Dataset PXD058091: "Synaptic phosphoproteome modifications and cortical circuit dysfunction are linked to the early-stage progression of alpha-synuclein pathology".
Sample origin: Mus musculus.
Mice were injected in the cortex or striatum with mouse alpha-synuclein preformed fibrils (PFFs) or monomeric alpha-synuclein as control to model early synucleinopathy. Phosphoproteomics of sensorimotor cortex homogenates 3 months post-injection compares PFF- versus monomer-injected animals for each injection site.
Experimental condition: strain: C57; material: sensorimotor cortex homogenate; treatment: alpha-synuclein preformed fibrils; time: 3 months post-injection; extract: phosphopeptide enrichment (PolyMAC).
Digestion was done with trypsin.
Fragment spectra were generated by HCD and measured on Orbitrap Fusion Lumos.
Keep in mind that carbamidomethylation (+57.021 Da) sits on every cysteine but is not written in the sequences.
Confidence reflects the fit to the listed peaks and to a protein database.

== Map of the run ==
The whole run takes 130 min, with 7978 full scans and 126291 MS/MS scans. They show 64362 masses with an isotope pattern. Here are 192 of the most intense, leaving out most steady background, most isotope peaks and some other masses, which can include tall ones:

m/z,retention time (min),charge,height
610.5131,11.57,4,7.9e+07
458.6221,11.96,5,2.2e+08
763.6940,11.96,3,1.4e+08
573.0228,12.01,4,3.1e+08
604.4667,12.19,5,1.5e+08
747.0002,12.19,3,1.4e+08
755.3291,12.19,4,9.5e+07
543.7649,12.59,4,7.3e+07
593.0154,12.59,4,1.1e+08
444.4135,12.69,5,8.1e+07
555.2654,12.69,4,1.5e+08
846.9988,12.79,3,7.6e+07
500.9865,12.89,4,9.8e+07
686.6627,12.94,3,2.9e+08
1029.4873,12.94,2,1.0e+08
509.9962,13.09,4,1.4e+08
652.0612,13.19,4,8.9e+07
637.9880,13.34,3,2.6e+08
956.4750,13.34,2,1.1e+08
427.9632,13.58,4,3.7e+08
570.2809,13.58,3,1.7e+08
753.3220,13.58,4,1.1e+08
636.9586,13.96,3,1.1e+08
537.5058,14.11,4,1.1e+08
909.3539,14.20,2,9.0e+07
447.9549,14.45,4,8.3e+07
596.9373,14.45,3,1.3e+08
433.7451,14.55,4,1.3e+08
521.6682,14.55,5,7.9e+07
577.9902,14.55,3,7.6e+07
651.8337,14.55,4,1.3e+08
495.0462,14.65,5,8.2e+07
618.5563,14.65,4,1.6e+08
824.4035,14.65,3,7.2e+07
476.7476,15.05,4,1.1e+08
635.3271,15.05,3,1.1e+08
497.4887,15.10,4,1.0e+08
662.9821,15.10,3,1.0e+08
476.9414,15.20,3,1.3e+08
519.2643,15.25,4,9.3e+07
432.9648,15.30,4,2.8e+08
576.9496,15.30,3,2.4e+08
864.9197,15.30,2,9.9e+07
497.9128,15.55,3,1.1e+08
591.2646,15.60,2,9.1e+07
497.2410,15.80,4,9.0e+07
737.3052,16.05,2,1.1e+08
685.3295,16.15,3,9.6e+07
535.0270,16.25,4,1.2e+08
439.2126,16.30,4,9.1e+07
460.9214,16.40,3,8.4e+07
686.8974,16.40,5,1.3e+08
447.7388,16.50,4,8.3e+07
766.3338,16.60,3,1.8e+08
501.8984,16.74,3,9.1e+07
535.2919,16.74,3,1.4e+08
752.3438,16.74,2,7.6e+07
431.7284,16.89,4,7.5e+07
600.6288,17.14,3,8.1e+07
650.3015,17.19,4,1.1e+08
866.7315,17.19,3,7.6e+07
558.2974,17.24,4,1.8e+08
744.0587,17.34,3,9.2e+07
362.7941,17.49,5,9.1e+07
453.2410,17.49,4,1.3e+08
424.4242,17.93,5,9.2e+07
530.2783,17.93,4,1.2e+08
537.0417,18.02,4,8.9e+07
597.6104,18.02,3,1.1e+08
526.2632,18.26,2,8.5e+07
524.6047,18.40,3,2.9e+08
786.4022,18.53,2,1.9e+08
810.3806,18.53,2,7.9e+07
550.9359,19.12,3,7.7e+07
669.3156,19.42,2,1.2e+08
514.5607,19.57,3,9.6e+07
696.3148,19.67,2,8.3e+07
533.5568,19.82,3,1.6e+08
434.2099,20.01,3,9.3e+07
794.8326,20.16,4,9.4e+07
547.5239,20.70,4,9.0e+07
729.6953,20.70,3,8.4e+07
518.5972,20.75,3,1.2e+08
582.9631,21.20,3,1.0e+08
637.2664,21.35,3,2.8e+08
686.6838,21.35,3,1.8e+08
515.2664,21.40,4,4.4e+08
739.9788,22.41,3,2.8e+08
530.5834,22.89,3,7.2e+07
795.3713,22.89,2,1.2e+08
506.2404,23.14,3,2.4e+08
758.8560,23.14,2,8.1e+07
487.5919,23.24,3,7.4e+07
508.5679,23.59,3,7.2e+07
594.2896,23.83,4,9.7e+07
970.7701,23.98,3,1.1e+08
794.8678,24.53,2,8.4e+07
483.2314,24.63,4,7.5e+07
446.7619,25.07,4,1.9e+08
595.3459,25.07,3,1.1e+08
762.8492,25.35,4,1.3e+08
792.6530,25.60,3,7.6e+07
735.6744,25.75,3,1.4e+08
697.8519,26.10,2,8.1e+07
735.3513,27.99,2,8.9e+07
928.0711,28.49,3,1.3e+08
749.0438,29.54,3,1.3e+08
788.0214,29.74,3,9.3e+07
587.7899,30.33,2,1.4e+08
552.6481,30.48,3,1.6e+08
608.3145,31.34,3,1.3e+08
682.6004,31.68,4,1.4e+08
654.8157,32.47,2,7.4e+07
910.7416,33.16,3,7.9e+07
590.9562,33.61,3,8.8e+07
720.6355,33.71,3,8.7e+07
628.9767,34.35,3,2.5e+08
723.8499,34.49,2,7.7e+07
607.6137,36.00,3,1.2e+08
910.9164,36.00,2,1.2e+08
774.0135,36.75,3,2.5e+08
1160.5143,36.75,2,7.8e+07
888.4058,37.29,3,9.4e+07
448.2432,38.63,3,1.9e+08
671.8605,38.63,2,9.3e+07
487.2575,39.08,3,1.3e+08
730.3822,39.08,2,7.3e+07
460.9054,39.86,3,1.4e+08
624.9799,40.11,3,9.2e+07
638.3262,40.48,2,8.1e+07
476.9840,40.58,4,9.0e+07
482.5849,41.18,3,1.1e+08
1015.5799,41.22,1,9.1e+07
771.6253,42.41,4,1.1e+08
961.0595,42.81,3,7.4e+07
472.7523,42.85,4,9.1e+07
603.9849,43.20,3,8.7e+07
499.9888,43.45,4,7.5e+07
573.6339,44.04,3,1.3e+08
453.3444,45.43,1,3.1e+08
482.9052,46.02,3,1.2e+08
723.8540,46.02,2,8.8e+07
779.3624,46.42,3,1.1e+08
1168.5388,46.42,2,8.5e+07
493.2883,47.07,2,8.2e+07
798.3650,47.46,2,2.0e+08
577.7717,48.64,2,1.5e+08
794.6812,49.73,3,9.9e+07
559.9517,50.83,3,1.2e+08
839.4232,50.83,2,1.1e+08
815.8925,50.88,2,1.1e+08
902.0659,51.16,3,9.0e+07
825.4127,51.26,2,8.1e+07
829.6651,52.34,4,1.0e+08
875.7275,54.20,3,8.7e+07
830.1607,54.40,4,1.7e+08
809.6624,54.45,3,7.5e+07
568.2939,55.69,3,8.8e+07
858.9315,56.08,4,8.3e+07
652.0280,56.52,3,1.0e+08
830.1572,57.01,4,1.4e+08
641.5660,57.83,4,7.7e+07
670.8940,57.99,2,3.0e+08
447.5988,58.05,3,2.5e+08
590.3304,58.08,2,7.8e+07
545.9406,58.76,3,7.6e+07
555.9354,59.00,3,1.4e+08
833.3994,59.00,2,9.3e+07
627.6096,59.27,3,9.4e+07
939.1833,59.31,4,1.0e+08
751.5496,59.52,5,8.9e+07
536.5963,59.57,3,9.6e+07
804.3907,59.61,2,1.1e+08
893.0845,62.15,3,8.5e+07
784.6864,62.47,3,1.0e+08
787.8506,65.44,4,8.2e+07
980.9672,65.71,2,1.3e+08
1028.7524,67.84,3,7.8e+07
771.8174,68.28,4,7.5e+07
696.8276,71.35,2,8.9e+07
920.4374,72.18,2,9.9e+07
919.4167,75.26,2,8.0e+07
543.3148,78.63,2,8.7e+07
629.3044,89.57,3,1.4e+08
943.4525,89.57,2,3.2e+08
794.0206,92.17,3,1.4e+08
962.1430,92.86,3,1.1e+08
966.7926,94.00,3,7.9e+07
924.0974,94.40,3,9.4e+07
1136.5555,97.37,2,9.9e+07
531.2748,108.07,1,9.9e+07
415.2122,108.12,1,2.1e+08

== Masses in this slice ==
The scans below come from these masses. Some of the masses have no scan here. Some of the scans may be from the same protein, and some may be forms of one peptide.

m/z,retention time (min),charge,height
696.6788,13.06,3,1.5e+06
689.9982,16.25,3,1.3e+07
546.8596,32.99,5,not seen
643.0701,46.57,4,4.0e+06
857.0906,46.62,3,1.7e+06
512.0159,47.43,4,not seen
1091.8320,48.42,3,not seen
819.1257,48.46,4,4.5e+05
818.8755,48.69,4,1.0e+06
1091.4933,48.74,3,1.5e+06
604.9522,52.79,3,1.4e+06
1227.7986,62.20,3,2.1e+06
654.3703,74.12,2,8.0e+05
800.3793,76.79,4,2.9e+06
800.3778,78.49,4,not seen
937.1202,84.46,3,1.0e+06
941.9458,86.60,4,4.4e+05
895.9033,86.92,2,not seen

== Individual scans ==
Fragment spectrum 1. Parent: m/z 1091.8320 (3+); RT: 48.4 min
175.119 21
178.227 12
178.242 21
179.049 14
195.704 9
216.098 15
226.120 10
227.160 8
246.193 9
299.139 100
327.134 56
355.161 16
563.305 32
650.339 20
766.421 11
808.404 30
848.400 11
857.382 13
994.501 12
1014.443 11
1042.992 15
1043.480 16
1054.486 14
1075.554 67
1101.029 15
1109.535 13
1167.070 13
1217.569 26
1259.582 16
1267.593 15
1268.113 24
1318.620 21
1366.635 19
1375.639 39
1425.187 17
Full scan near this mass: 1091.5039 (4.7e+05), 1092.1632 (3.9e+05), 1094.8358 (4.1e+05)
Annotation:
  175.119 y1+
  563.305 y5+
  650.339 y6+
  808.404 y8+
  1043.480 y19++
  327.134 b2+
  1109.535 y21-H3PO4++
  1217.569 y23-H3PO4++
  1318.620 y25-H3PO4++
  1375.639 y26-H3PO4++
  1425.187 y27-H3PO4++
  299.139 a2+
  216.098 internal NT
Interpretation: YYVNTTTN[+0.9840]ETT[+79.9663]WERPSSSPGISASPGPHR, 70% or YYVNTTTNETTWERPSSS[+79.9663]PGISASPGPHR selected as M+1, 15%

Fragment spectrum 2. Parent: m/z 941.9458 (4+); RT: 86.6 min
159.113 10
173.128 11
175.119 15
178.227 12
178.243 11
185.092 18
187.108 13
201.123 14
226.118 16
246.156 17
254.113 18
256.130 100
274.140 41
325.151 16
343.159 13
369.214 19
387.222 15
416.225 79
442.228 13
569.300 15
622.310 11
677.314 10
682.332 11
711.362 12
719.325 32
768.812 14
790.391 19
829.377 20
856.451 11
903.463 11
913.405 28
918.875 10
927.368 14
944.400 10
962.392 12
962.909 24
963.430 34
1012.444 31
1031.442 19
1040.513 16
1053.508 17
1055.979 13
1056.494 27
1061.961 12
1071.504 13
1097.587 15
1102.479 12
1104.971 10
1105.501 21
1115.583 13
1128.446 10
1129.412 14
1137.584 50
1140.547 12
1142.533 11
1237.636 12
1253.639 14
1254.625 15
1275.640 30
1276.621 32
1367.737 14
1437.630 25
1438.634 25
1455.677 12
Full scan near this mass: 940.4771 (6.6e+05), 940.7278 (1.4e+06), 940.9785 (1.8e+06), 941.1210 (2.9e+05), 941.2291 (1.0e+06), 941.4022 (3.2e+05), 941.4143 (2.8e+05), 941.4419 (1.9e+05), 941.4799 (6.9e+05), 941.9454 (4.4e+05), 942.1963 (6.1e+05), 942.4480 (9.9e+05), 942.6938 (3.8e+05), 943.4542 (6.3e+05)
Annotation:
  175.119 y1+
  416.225 y4+
  927.368 y9+
  1129.412 y11+
  918.875 y18++
  962.392 y19++
  1104.971 y22++
  274.140 b3+
  387.222 b4+
  1115.583 b12+
  829.377 y9-H3PO4+
  944.400 y10-H3PO4+
  1031.442 y11-H3PO4+
  1102.479 y12-H3PO4+
  1437.630 y15-H3PO4+
  719.325 y15-H3PO4++
  913.405 y19-H3PO4++
  1055.979 y22-H3PO4++
  1105.501 y23-H3PO4++
  256.130 b3-H2O+
  369.214 b4-H2O+
  1097.587 b12-H2O+
  159.113 internal SV-CO
  185.092 internal PS
  187.108 internal SV
  343.159 internal SAPS
  442.228 internal PSSAV
  1438.634 y15-H3PO4+ isotope
Interpretation: SSVLPSALTTSAPSSAVSVVSSVDPTHASDTGGES[+79.9663]PGSR, 75% or SSVLPSALTTSAPSSAVSVVSSVDPTHASDT[+79.9663]GGESPGSR, 15%
The site of the modification is ambiguous.

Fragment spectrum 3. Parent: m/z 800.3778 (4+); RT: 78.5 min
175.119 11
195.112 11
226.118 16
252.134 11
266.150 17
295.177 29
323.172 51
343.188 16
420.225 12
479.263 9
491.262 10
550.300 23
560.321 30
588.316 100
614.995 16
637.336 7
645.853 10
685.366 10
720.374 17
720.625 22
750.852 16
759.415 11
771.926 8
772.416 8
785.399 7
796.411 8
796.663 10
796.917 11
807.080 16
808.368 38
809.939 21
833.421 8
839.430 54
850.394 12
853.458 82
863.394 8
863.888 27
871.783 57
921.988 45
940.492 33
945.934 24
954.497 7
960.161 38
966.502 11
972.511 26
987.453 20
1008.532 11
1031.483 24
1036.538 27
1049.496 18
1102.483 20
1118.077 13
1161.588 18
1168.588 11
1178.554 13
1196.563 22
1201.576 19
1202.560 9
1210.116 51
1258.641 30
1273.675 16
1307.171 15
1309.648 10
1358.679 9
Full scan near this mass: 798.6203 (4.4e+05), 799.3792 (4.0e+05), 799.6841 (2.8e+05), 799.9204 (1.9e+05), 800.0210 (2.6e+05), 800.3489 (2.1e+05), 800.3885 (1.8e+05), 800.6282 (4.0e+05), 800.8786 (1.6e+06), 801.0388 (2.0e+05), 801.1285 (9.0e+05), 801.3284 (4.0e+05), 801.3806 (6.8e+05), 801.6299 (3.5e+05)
Annotation:
  175.119 y1+
  850.394 y7+
  987.453 y8+
  1102.483 y9+
  750.852 y13++
  479.263 b4+
  550.300 b5+
  1049.496 b10+
  1196.563 b11+
  1309.648 b12+
  863.394 y15-NH3++
  1031.483 b10-H2O+
  1178.554 b11-H2O+
Interpretation: DLLHAPEEGSFIFQNGEIVDHSEESKDR, 90%

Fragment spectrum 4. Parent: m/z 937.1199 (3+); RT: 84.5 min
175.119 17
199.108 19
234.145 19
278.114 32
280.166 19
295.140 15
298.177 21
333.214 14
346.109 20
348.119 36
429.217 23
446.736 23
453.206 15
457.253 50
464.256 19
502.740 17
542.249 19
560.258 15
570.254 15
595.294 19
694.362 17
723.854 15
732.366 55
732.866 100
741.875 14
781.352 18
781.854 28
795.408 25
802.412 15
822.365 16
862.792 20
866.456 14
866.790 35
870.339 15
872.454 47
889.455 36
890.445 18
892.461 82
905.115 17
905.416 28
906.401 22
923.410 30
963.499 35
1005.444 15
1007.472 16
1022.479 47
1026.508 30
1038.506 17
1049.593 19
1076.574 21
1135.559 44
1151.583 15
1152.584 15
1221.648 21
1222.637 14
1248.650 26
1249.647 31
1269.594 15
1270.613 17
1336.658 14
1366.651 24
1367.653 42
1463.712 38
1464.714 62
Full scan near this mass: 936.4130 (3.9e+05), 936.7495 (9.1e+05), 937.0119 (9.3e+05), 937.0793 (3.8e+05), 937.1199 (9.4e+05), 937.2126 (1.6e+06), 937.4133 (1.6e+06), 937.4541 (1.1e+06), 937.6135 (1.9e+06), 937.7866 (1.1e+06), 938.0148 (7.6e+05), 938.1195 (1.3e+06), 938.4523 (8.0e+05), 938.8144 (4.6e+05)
Annotation:
  175.119 y1+
  457.253 y4+
  781.352 y13++
  822.365 b8+
  923.410 b9+
  1022.479 b10+
  1135.559 b11+
  1248.650 b12+
  802.412 y7-H3PO4+
  889.455 y8-H3PO4+
  1026.508 y9-H3PO4+
  1366.651 y12-H3PO4+
  1463.712 y13-H3PO4+
  732.366 y13-H3PO4++
  1005.444 b10-NH3+
  781.854 y13++ isotope
  1249.647 b12+ isotope
  1464.714 y13-H3PO4+ isotope
Interpretation: PPPGEESQTVILPPGWHSYLS[+79.9663]PQGR, 95%

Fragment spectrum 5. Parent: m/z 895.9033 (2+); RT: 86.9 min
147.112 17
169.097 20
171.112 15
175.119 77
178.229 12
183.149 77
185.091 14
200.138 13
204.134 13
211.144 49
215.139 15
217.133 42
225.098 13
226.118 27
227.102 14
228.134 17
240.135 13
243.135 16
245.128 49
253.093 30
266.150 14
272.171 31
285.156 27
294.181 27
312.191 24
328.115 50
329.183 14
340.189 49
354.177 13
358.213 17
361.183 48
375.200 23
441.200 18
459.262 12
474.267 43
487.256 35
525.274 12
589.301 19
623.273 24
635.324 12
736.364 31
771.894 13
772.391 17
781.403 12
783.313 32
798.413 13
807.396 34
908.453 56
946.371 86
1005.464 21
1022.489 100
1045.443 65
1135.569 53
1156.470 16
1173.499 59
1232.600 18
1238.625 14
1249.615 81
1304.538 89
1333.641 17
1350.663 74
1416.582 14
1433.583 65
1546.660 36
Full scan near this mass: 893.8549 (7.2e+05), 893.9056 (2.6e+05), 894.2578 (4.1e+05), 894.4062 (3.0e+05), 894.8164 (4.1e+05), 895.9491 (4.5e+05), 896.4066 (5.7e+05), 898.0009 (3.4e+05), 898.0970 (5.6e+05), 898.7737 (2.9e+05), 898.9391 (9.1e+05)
Annotation:
  175.119 y1+
  361.183 y3+
  623.273 y5+
  783.313 y6+
  946.371 y7+
  1045.443 y8+
  1173.499 y9+
  1304.538 y10+
  1433.583 y11+
  1546.660 y12+
  245.128 b2+
  358.213 b3+
  487.256 b4+
  1156.470 y9-NH3+
  217.133 a2+
  459.262 a4+
  340.189 internal PLE
Interpretation: FPLEMQVYCFDADR, 99%
Another precursor seems to contribute: DDPLTNLNTAFDVAER [z=2] - b3+ 328.115, y3+ 375.200, b4+ 441.200, y4+ 474.267, y6+ 736.364, y7+ 807.396, y8+ 908.453, y9+ 1022.489, y10+ 1135.569, y11+ 1249.615, y12+ 1350.663

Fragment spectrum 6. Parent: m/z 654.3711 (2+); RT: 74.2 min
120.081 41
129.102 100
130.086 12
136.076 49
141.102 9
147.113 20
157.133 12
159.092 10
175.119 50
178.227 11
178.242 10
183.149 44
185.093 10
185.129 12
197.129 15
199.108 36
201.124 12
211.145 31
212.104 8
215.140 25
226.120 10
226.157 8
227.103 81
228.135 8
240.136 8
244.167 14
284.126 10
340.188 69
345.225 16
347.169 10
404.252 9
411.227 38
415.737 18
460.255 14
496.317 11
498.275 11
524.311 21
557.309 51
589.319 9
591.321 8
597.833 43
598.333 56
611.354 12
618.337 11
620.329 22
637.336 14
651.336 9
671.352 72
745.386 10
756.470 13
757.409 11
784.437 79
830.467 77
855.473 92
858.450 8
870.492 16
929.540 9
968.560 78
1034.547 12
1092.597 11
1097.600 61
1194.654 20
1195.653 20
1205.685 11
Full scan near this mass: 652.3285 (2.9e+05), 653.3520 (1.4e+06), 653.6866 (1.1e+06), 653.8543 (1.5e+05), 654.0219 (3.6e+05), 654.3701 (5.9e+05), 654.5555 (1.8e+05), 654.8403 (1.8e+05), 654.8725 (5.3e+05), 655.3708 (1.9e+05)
Annotation:
  175.119 y1+
  347.169 y3+
  460.255 y4+
  557.309 y5+
  671.352 y6+
  784.437 y7+
  855.473 y8+
  968.560 y9+
  1097.600 y10+
  1194.654 y11+
  597.833 y11++
  211.145 b2+
  340.188 b3+
  524.311 b5+
  589.319 y11-NH3++
  183.149 a2+
  496.317 a5+
  157.133 internal LA-CO
  185.129 internal LA
  199.108 internal PE-CO
  212.104 internal NP
  227.103 internal PE
  228.135 internal IN
  411.227 internal PELA
  598.333 y11++ isotope
  1195.653 y11+ isotope
Interpretation: IPELAINPLGDR, 99%
Another precursor seems to contribute: MKPLMGVIYVPLTDKEK [z=3] - y1+ 147.113, y3+ 404.252, y5+ 620.329, b7+ 757.409, y7+ 830.467, y8+ 929.540, y9+ 1092.597, y10+ 1205.685

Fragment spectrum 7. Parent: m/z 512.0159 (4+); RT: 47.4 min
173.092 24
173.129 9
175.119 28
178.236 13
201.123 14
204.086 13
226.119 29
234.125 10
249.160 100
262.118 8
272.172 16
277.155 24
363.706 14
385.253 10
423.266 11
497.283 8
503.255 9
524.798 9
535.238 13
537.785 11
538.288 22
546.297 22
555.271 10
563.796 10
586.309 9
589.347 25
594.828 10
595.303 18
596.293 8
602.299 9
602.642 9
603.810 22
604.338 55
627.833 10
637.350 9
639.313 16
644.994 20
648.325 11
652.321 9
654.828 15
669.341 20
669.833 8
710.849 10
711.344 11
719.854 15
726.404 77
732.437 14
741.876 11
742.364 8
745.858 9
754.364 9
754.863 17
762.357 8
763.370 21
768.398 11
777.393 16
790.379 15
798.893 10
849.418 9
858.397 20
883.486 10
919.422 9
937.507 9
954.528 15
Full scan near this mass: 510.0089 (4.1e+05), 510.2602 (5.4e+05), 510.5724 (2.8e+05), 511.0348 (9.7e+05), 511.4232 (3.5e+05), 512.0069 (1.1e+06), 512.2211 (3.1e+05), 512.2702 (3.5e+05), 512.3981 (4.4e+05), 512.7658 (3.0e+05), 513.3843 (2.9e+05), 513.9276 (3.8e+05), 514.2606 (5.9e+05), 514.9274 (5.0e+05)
Annotation:
  175.119 y1+
  272.172 y2+
  385.253 y3+
  589.347 y5+
  726.404 y6+
  363.706 y6++
  277.155 b2+
  710.849 y12-NH3++
  754.364 y13-NH3++
  249.160 a2+
  711.344 y12-NH3++ isotope
  754.863 y13-NH3++ isotope
Interpretation: YLATASTMDHARHGFLPR selected as M+1, 25% or LYSRFTSLDKGEN[+0.9840]GTLSR, 20%
Another sequence also explains some of the peaks.

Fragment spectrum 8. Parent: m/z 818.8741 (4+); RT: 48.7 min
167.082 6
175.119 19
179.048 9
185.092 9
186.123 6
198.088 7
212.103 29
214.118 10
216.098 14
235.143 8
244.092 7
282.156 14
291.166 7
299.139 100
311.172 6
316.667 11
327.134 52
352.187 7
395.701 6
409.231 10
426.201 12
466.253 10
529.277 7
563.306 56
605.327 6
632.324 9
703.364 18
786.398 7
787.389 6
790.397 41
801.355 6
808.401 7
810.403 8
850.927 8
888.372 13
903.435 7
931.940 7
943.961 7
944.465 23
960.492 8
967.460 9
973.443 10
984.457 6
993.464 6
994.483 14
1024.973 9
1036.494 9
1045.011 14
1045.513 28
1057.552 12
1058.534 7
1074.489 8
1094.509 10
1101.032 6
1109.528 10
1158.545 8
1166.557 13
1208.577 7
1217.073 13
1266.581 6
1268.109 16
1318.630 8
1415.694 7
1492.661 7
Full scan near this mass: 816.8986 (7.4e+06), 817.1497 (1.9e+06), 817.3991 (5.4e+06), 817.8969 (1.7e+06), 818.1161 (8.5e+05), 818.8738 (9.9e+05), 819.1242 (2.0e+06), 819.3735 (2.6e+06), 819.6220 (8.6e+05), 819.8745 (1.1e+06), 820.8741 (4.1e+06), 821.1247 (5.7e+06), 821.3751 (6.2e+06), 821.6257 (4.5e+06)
Annotation:
  175.119 y1+
  409.231 y3+
  466.253 y4+
  563.306 y5+
  282.156 y5++
  888.372 y8+
  327.134 b2+
  426.201 b3+
  632.324 y6-H3PO4+
  316.667 y6-H3PO4++
  703.364 y7-H3PO4+
  352.187 y7-H3PO4++
  790.397 y8-H3PO4+
  395.701 y8-H3PO4++
  1057.552 y11-H3PO4+
  529.277 y11-H3PO4++
  1415.694 y15-H3PO4+
  850.927 y17-H3PO4++
  943.961 y18-H3PO4++
  994.483 y19-H3PO4++
  1045.011 y20-H3PO4++
  1109.528 y21-H3PO4++
  1166.557 y22-H3PO4++
  1217.073 y23-H3PO4++
  299.139 a2+
  167.082 internal PS-H2O
  185.092 internal PS
  186.123 internal VN-CO
  198.088 internal NT-H2O
  214.118 internal VN
  216.098 internal NT
  244.092 internal NE
  1045.513 y20-H3PO4++ isotope
Interpretation: YYVNTTTNETTWERPSSSPGISAS[+79.9663]PGPHR, 99%

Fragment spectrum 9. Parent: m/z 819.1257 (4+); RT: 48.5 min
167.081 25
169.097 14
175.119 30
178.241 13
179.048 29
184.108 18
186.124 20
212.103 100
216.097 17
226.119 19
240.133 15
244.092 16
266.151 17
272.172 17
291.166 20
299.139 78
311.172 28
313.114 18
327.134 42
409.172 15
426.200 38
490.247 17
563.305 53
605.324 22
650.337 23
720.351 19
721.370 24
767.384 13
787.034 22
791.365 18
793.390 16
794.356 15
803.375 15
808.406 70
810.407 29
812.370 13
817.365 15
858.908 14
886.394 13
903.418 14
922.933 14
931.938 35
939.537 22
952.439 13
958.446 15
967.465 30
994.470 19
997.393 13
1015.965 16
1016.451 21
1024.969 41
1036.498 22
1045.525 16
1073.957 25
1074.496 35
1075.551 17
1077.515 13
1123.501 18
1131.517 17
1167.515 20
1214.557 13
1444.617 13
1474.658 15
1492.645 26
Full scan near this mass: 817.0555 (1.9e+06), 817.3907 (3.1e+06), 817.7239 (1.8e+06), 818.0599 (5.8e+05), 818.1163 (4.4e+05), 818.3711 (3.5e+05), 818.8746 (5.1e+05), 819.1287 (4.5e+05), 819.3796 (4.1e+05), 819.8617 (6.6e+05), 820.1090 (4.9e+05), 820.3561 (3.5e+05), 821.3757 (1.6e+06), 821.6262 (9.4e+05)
Annotation:
  175.119 y1+
  563.305 y5+
  650.337 y6+
  721.370 y7+
  808.406 y8+
  1075.551 y11+
  327.134 b2+
  426.200 b3+
  1474.658 b12+
  1015.965 b17++
  299.139 a2+
Interpretation: YYVNTTTNETTWERPSSS[+79.9663]PGISASPGPHR selected as M+1, 30% or YYVNT[+79.9663]TTNETTWERPSSSPGISASPGPHR selected as M+1, 10% or YYVNTT[+79.9663]TNETTWERPSSSPGISASPGPHR selected as M+1, 10% or YYVNTTTNETTWERPSS[+79.9663]SPGISASPGPHR selected as M+1, 10%
The site of the modification is ambiguous.

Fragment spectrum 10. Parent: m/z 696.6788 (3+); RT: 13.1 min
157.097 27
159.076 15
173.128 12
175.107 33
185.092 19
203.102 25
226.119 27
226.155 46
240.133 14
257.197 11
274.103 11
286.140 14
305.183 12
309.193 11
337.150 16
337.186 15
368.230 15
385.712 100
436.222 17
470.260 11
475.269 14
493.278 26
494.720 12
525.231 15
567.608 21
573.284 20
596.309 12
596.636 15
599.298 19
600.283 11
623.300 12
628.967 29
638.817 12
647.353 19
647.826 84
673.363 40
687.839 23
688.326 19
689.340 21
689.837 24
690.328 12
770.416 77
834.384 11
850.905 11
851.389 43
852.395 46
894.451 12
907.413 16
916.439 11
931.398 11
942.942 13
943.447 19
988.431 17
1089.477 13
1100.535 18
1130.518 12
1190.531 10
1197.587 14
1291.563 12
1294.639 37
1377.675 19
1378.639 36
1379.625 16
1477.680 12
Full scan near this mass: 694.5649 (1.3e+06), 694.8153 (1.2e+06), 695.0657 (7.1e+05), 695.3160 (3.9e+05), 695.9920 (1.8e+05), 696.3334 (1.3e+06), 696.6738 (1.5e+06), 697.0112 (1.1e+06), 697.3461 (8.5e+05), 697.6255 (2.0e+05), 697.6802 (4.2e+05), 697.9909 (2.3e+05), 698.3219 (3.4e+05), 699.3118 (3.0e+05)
Annotation: no assignments
Interpretation: no peptide assigned

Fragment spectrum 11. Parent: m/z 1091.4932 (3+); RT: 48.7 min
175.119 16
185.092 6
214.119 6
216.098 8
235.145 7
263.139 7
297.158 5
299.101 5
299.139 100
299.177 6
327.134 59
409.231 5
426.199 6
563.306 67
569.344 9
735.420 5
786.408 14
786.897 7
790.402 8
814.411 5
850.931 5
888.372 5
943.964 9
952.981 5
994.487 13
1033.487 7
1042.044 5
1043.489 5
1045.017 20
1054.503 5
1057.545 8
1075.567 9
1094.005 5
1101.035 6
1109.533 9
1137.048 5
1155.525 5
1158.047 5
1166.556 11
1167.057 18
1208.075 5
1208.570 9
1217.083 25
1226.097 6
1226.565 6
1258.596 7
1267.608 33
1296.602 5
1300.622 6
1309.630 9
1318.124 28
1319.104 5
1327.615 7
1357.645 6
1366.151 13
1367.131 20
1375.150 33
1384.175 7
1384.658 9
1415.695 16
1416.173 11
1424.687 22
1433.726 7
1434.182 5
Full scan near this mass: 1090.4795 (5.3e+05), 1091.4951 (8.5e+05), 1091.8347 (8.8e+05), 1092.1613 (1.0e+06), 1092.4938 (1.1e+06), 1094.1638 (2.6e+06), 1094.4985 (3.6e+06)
Same neutral mass as scan 8, at another charge and at about the same time. Recurring here: that scan's b2+, b3+, y1+, y3+, y5+ and y8+.
Annotation:
  175.119 y1+
  409.231 y3+
  563.306 y5+
  888.372 y8+
  1155.525 y11+
  1043.489 y19++
  1094.005 y20++
  1367.131 y25++
  327.134 b2+
  426.199 b3+
  790.402 y8-H3PO4+
  1057.545 y11-H3PO4+
  1415.695 y15-H3PO4+
  786.408 y16-H3PO4++
  850.931 y17-H3PO4++
  943.964 y18-H3PO4++
  994.487 y19-H3PO4++
  1045.017 y20-H3PO4++
  1109.533 y21-H3PO4++
  1166.556 y22-H3PO4++
  1217.083 y23-H3PO4++
  1267.608 y24-H3PO4++
  1318.124 y25-H3PO4++
  1375.150 y26-H3PO4++
  1424.687 y27-H3PO4++
  299.139 a2+
  185.092 internal PS
  214.119 internal VN
  216.098 internal NT
  235.145 internal YV-CO
  263.139 internal YV
  1167.057 y22-H3PO4++ isotope
Interpretation: YYVNTTTNETTWERPSSSPGISAS[+79.9663]PGPHR, 90% or YYVNTTTNETTWERPSSSPGIS[+79.9663]ASPGPHR, 10%
The site of the modification is ambiguous.

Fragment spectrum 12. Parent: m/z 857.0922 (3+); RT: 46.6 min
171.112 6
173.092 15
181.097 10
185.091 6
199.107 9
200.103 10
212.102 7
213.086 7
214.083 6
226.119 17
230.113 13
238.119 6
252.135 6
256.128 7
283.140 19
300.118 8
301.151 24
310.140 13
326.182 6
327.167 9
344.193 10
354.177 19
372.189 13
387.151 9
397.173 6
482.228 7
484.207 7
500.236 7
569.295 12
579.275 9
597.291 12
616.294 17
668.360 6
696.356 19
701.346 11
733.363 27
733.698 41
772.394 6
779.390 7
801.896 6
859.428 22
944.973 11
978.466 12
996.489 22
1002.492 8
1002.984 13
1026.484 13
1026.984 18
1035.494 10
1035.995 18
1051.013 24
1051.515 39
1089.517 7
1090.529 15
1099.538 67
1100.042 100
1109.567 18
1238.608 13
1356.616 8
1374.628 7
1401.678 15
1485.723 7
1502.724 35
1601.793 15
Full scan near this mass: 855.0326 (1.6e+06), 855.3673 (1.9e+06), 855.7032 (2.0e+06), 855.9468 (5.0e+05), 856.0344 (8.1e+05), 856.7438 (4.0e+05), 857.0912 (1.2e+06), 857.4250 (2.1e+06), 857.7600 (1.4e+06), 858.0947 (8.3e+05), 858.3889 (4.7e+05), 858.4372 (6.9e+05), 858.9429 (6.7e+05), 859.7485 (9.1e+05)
Annotation:
  616.294 y5+
  772.394 y6+
  859.428 y7+
  996.489 y8+
  1109.567 y9+
  1238.608 y10+
  1401.678 y11+
  701.346 y11++
  1502.724 y12+
  1601.793 y13+
  944.973 y16++
  1002.492 y17++
  1051.013 y18++
  1099.538 y19++
  173.092 b2+
  301.151 b4+
  372.189 b5+
  1090.529 b21++
  978.466 y8-H2O+
  226.119 b3-H2O+
  283.140 b4-H2O+
  354.177 b5-H2O+
  344.193 a5+
  185.091 internal PD-CO
  200.103 internal AGA
  212.102 internal TAG-H2O
  213.086 internal PD
  230.113 internal TAG
  300.118 internal PDS
  310.140 internal PPD
  387.151 internal PDSS
  397.173 internal PPDS
  484.207 internal PPDSS
  500.236 internal PDSSL
  597.291 internal PPDSSL
  1051.515 y18++ isotope
  1100.042 y19++ isotope
Interpretation: ATAGAPPDSSLVTYELHSRPEQDK, 99%

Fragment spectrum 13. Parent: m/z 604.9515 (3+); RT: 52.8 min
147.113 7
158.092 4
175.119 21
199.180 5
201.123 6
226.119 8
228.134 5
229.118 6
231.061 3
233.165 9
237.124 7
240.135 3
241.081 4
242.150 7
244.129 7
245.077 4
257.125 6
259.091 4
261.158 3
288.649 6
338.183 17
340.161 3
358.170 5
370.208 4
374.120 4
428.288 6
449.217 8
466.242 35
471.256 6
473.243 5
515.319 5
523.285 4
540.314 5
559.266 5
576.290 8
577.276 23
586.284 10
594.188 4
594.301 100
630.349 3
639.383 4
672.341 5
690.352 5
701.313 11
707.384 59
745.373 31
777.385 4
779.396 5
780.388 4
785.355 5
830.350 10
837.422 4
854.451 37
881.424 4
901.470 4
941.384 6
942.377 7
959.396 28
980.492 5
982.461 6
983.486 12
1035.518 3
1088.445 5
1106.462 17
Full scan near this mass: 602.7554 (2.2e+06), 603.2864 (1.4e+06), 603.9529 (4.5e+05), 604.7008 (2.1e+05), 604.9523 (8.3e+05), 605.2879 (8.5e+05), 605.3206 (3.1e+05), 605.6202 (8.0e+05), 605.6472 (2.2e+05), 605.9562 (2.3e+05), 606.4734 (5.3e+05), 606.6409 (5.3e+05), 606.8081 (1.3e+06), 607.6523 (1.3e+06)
Annotation:
  175.119 y1+
  338.183 y2+
  466.242 y3+
  594.301 y4+
  707.384 y5+
  854.451 y6+
  983.486 y7+
  785.355 y12++
  244.129 b2+
  358.170 b3+
  471.256 b4+
  586.284 b5+
  701.313 b6+
  830.350 b7+
  959.396 b8+
  1106.462 b9+
  158.092 y1-NH3+
  449.217 y3-NH3+
  576.290 y4-H2O+
  577.276 y4-NH3+
  690.352 y5-NH3+
  837.422 y6-NH3+
  226.119 b2-H2O+
  340.161 b3-H2O+
  941.384 b8-H2O+
  942.377 b8-NH3+
  1088.445 b9-H2O+
  201.123 internal LD-CO
  228.134 internal NL
  229.118 internal LD
  231.061 internal DD
  233.165 internal FL-CO
  241.081 internal EE-H2O
  242.150 internal LQ
  245.077 internal DE
  257.125 internal QQ
  259.091 internal EE
  261.158 internal FL
  370.208 internal LQQ
  374.120 internal DEE
Interpretation: DKNLDDEEFLQQYR, 99%

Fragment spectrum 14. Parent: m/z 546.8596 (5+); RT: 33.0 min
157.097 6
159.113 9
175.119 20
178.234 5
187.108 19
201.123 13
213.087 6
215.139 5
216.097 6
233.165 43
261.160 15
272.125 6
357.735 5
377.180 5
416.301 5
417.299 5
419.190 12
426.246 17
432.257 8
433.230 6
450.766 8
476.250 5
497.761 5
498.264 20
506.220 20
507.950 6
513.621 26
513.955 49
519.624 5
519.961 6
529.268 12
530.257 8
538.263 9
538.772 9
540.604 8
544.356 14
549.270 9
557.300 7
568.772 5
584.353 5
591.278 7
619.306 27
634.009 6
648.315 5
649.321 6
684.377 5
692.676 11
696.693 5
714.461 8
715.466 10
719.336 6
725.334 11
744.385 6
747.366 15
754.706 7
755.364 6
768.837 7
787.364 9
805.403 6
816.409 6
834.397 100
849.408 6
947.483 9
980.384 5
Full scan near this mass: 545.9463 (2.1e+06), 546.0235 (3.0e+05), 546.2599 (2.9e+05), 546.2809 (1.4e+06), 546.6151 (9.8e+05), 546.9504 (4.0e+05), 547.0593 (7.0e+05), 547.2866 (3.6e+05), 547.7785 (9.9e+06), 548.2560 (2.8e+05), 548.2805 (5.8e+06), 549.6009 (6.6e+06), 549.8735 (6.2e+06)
Annotation:
  175.119 y1+
  744.385 y6+
  725.334 y18+++
  787.364 y20+++
  157.097 b2+
  272.125 b3+
  557.300 b6+
Interpretation: GVDVSVGSQHEDRKDS[+79.9663]PISPHFTR, 50% or GVDVSVGS[+79.9663]QHEDRKDSPISPHFTR, 15% or GVDVS[+79.9663]VGSQHEDRKDSPISPHFTR, 15% or GVDVSVGSQHEDRKDSPIS[+79.9663]PHFTR, 10%
The site of the modification is ambiguous.
Another precursor seems to contribute: FLSQIESDR [z=2] - b2+ 261.160, y3+ 377.180, b4+ 476.250, y4+ 506.220, y5+ 619.306, y6+ 747.366, y7+ 834.397, y8+ 947.483

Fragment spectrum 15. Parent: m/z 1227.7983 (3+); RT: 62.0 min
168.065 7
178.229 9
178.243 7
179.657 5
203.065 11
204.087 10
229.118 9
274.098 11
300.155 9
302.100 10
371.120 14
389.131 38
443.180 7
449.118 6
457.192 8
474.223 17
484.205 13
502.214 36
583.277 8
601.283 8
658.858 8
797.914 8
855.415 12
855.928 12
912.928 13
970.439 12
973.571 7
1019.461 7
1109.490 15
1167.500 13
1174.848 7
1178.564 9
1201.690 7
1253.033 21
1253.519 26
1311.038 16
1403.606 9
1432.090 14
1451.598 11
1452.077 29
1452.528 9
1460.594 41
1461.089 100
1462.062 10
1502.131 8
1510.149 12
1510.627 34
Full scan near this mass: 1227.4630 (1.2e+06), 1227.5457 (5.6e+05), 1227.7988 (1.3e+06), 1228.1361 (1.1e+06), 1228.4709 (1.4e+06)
Annotation:
  973.571 y8+
  1201.690 y10+
  658.858 y11++
  797.914 y13++
  855.415 y14++
  912.928 y15++
  970.439 y16++
  1019.461 y17-NH3++
  371.120 b4-H3PO4+
  484.205 b5-H3PO4+
  583.277 b6-H3PO4+
Interpretation: S[+79.9663]DADLVGGGEDGDDY[+79.9663]DDDDYDDIDRGRFPVNK selected as M+1, 80% or SDADLVGGGEDGDDY[+79.9663]DDDDY[+79.9663]DDIDRGRFPVNK selected as M+1, 10%
The site of the modification is ambiguous.

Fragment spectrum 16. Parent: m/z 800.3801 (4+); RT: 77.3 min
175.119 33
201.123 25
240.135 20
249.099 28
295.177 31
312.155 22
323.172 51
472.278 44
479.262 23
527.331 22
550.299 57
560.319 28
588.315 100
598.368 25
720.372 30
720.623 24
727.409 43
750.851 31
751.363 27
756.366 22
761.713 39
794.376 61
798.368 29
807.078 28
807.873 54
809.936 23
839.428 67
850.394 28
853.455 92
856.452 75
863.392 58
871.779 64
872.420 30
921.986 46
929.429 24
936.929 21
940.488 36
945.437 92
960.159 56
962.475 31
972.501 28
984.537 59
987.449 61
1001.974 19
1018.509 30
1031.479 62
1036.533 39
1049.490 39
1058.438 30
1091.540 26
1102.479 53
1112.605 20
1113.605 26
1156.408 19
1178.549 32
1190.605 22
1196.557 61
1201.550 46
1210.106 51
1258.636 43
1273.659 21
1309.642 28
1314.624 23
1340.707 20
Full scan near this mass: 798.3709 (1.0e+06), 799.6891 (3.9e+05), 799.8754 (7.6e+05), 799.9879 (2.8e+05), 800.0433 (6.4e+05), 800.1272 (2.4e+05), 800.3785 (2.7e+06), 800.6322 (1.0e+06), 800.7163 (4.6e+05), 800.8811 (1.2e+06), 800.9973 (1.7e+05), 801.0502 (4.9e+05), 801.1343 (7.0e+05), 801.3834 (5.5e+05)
Same precursor as scan 3. Shared peaks include scan 3's b10+, b11+, b12+, y1+, y7+, y8+, y9+ and y13++.
Annotation:
  175.119 y1+
  850.394 y7+
  987.449 y8+
  1102.479 y9+
  1201.550 y10+
  1314.624 y11+
  750.851 y13++
  807.873 y14++
  945.437 y16++
  1001.974 y17++
  479.262 b4+
  240.135 b4++
  550.299 b5+
  1049.490 b10+
  1196.557 b11+
  1309.642 b12+
  863.392 y15-NH3++
  936.929 y16-NH3++
  1031.479 b10-H2O+
  1178.549 b11-H2O+
  201.123 a2+
Interpretation: DLLHAPEEGSFIFQNGEIVDHSEESKDR, 99%

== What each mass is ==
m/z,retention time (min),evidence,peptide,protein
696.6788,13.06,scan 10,unlabelled,-
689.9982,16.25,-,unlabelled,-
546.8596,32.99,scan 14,GVDVSVGSQHEDRKDS[+79.9663]PISPHFTR (site uncertain),Lrba
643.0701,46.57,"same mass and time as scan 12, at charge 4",ATAGAPPDSSLVTYELHSRPEQDK,Dctn2
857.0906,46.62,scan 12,ATAGAPPDSSLVTYELHSRPEQDK,Dctn2
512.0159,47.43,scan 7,YLATASTMDHARHGFLPR selected as M+1 (only a guess),"Mbp, if the peptide is right"
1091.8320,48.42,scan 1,YYVNTTTN[+0.9840]ETT[+79.9663]WERPSSSPGISASPGPHR (modification uncertain),Gas7
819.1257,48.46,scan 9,YYVNTTTNETTWERPSSS[+79.9663]PGISASPGPHR selected as M+1 (only a guess),"Gas7, if the peptide is right"
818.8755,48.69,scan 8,YYVNTTTNETTWERPSSSPGISAS[+79.9663]PGPHR,Gas7
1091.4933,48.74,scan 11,YYVNTTTNETTWERPSSSPGISAS[+79.9663]PGPHR (site uncertain),Gas7
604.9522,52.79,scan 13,DKNLDDEEFLQQYR,Pdcl
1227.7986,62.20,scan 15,S[+79.9663]DADLVGGGEDGDDY[+79.9663]DDDDYDDIDRGRFPVNK selected as M+1 (site uncertain),Ptprz1
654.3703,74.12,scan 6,IPELAINPLGDR,Chp1
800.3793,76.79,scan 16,DLLHAPEEGSFIFQNGEIVDHSEESKDR,Rasgrp1
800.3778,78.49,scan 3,DLLHAPEEGSFIFQNGEIVDHSEESKDR,Rasgrp1
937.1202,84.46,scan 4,PPPGEESQTVILPPGWHSYLS[+79.9663]PQGR,Gas7
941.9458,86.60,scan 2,SSVLPSALTTSAPSSAVSVVSSVDPTHASDTGGES[+79.9663]PGSR (site uncertain),Lrba
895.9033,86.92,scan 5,FPLEMQVYCFDADR,Ptprz1

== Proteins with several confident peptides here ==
- Scans 1, 4, 8 and 11: 2 peptides of Growth arrest-specific protein 7 (Gas7, F6QB26). These scans cover residues 68-92 and 94-122 of its 476 residues. Scan 9 may belong here too.
- Scans 2 and 14: 2 peptides of Lipopolysaccharide-responsive and beige-like anchor protein (Lrba, Q9ESE1). These scans cover residues 964-987 and 1736-1774 of its 2856 residues.
- Scans 5 and 15: 2 peptides of Receptor-type tyrosine-protein phosphatase zeta (Ptprz1, B9EKR1). These scans cover residues 149-162 and 1416-1447 of its 2312 residues.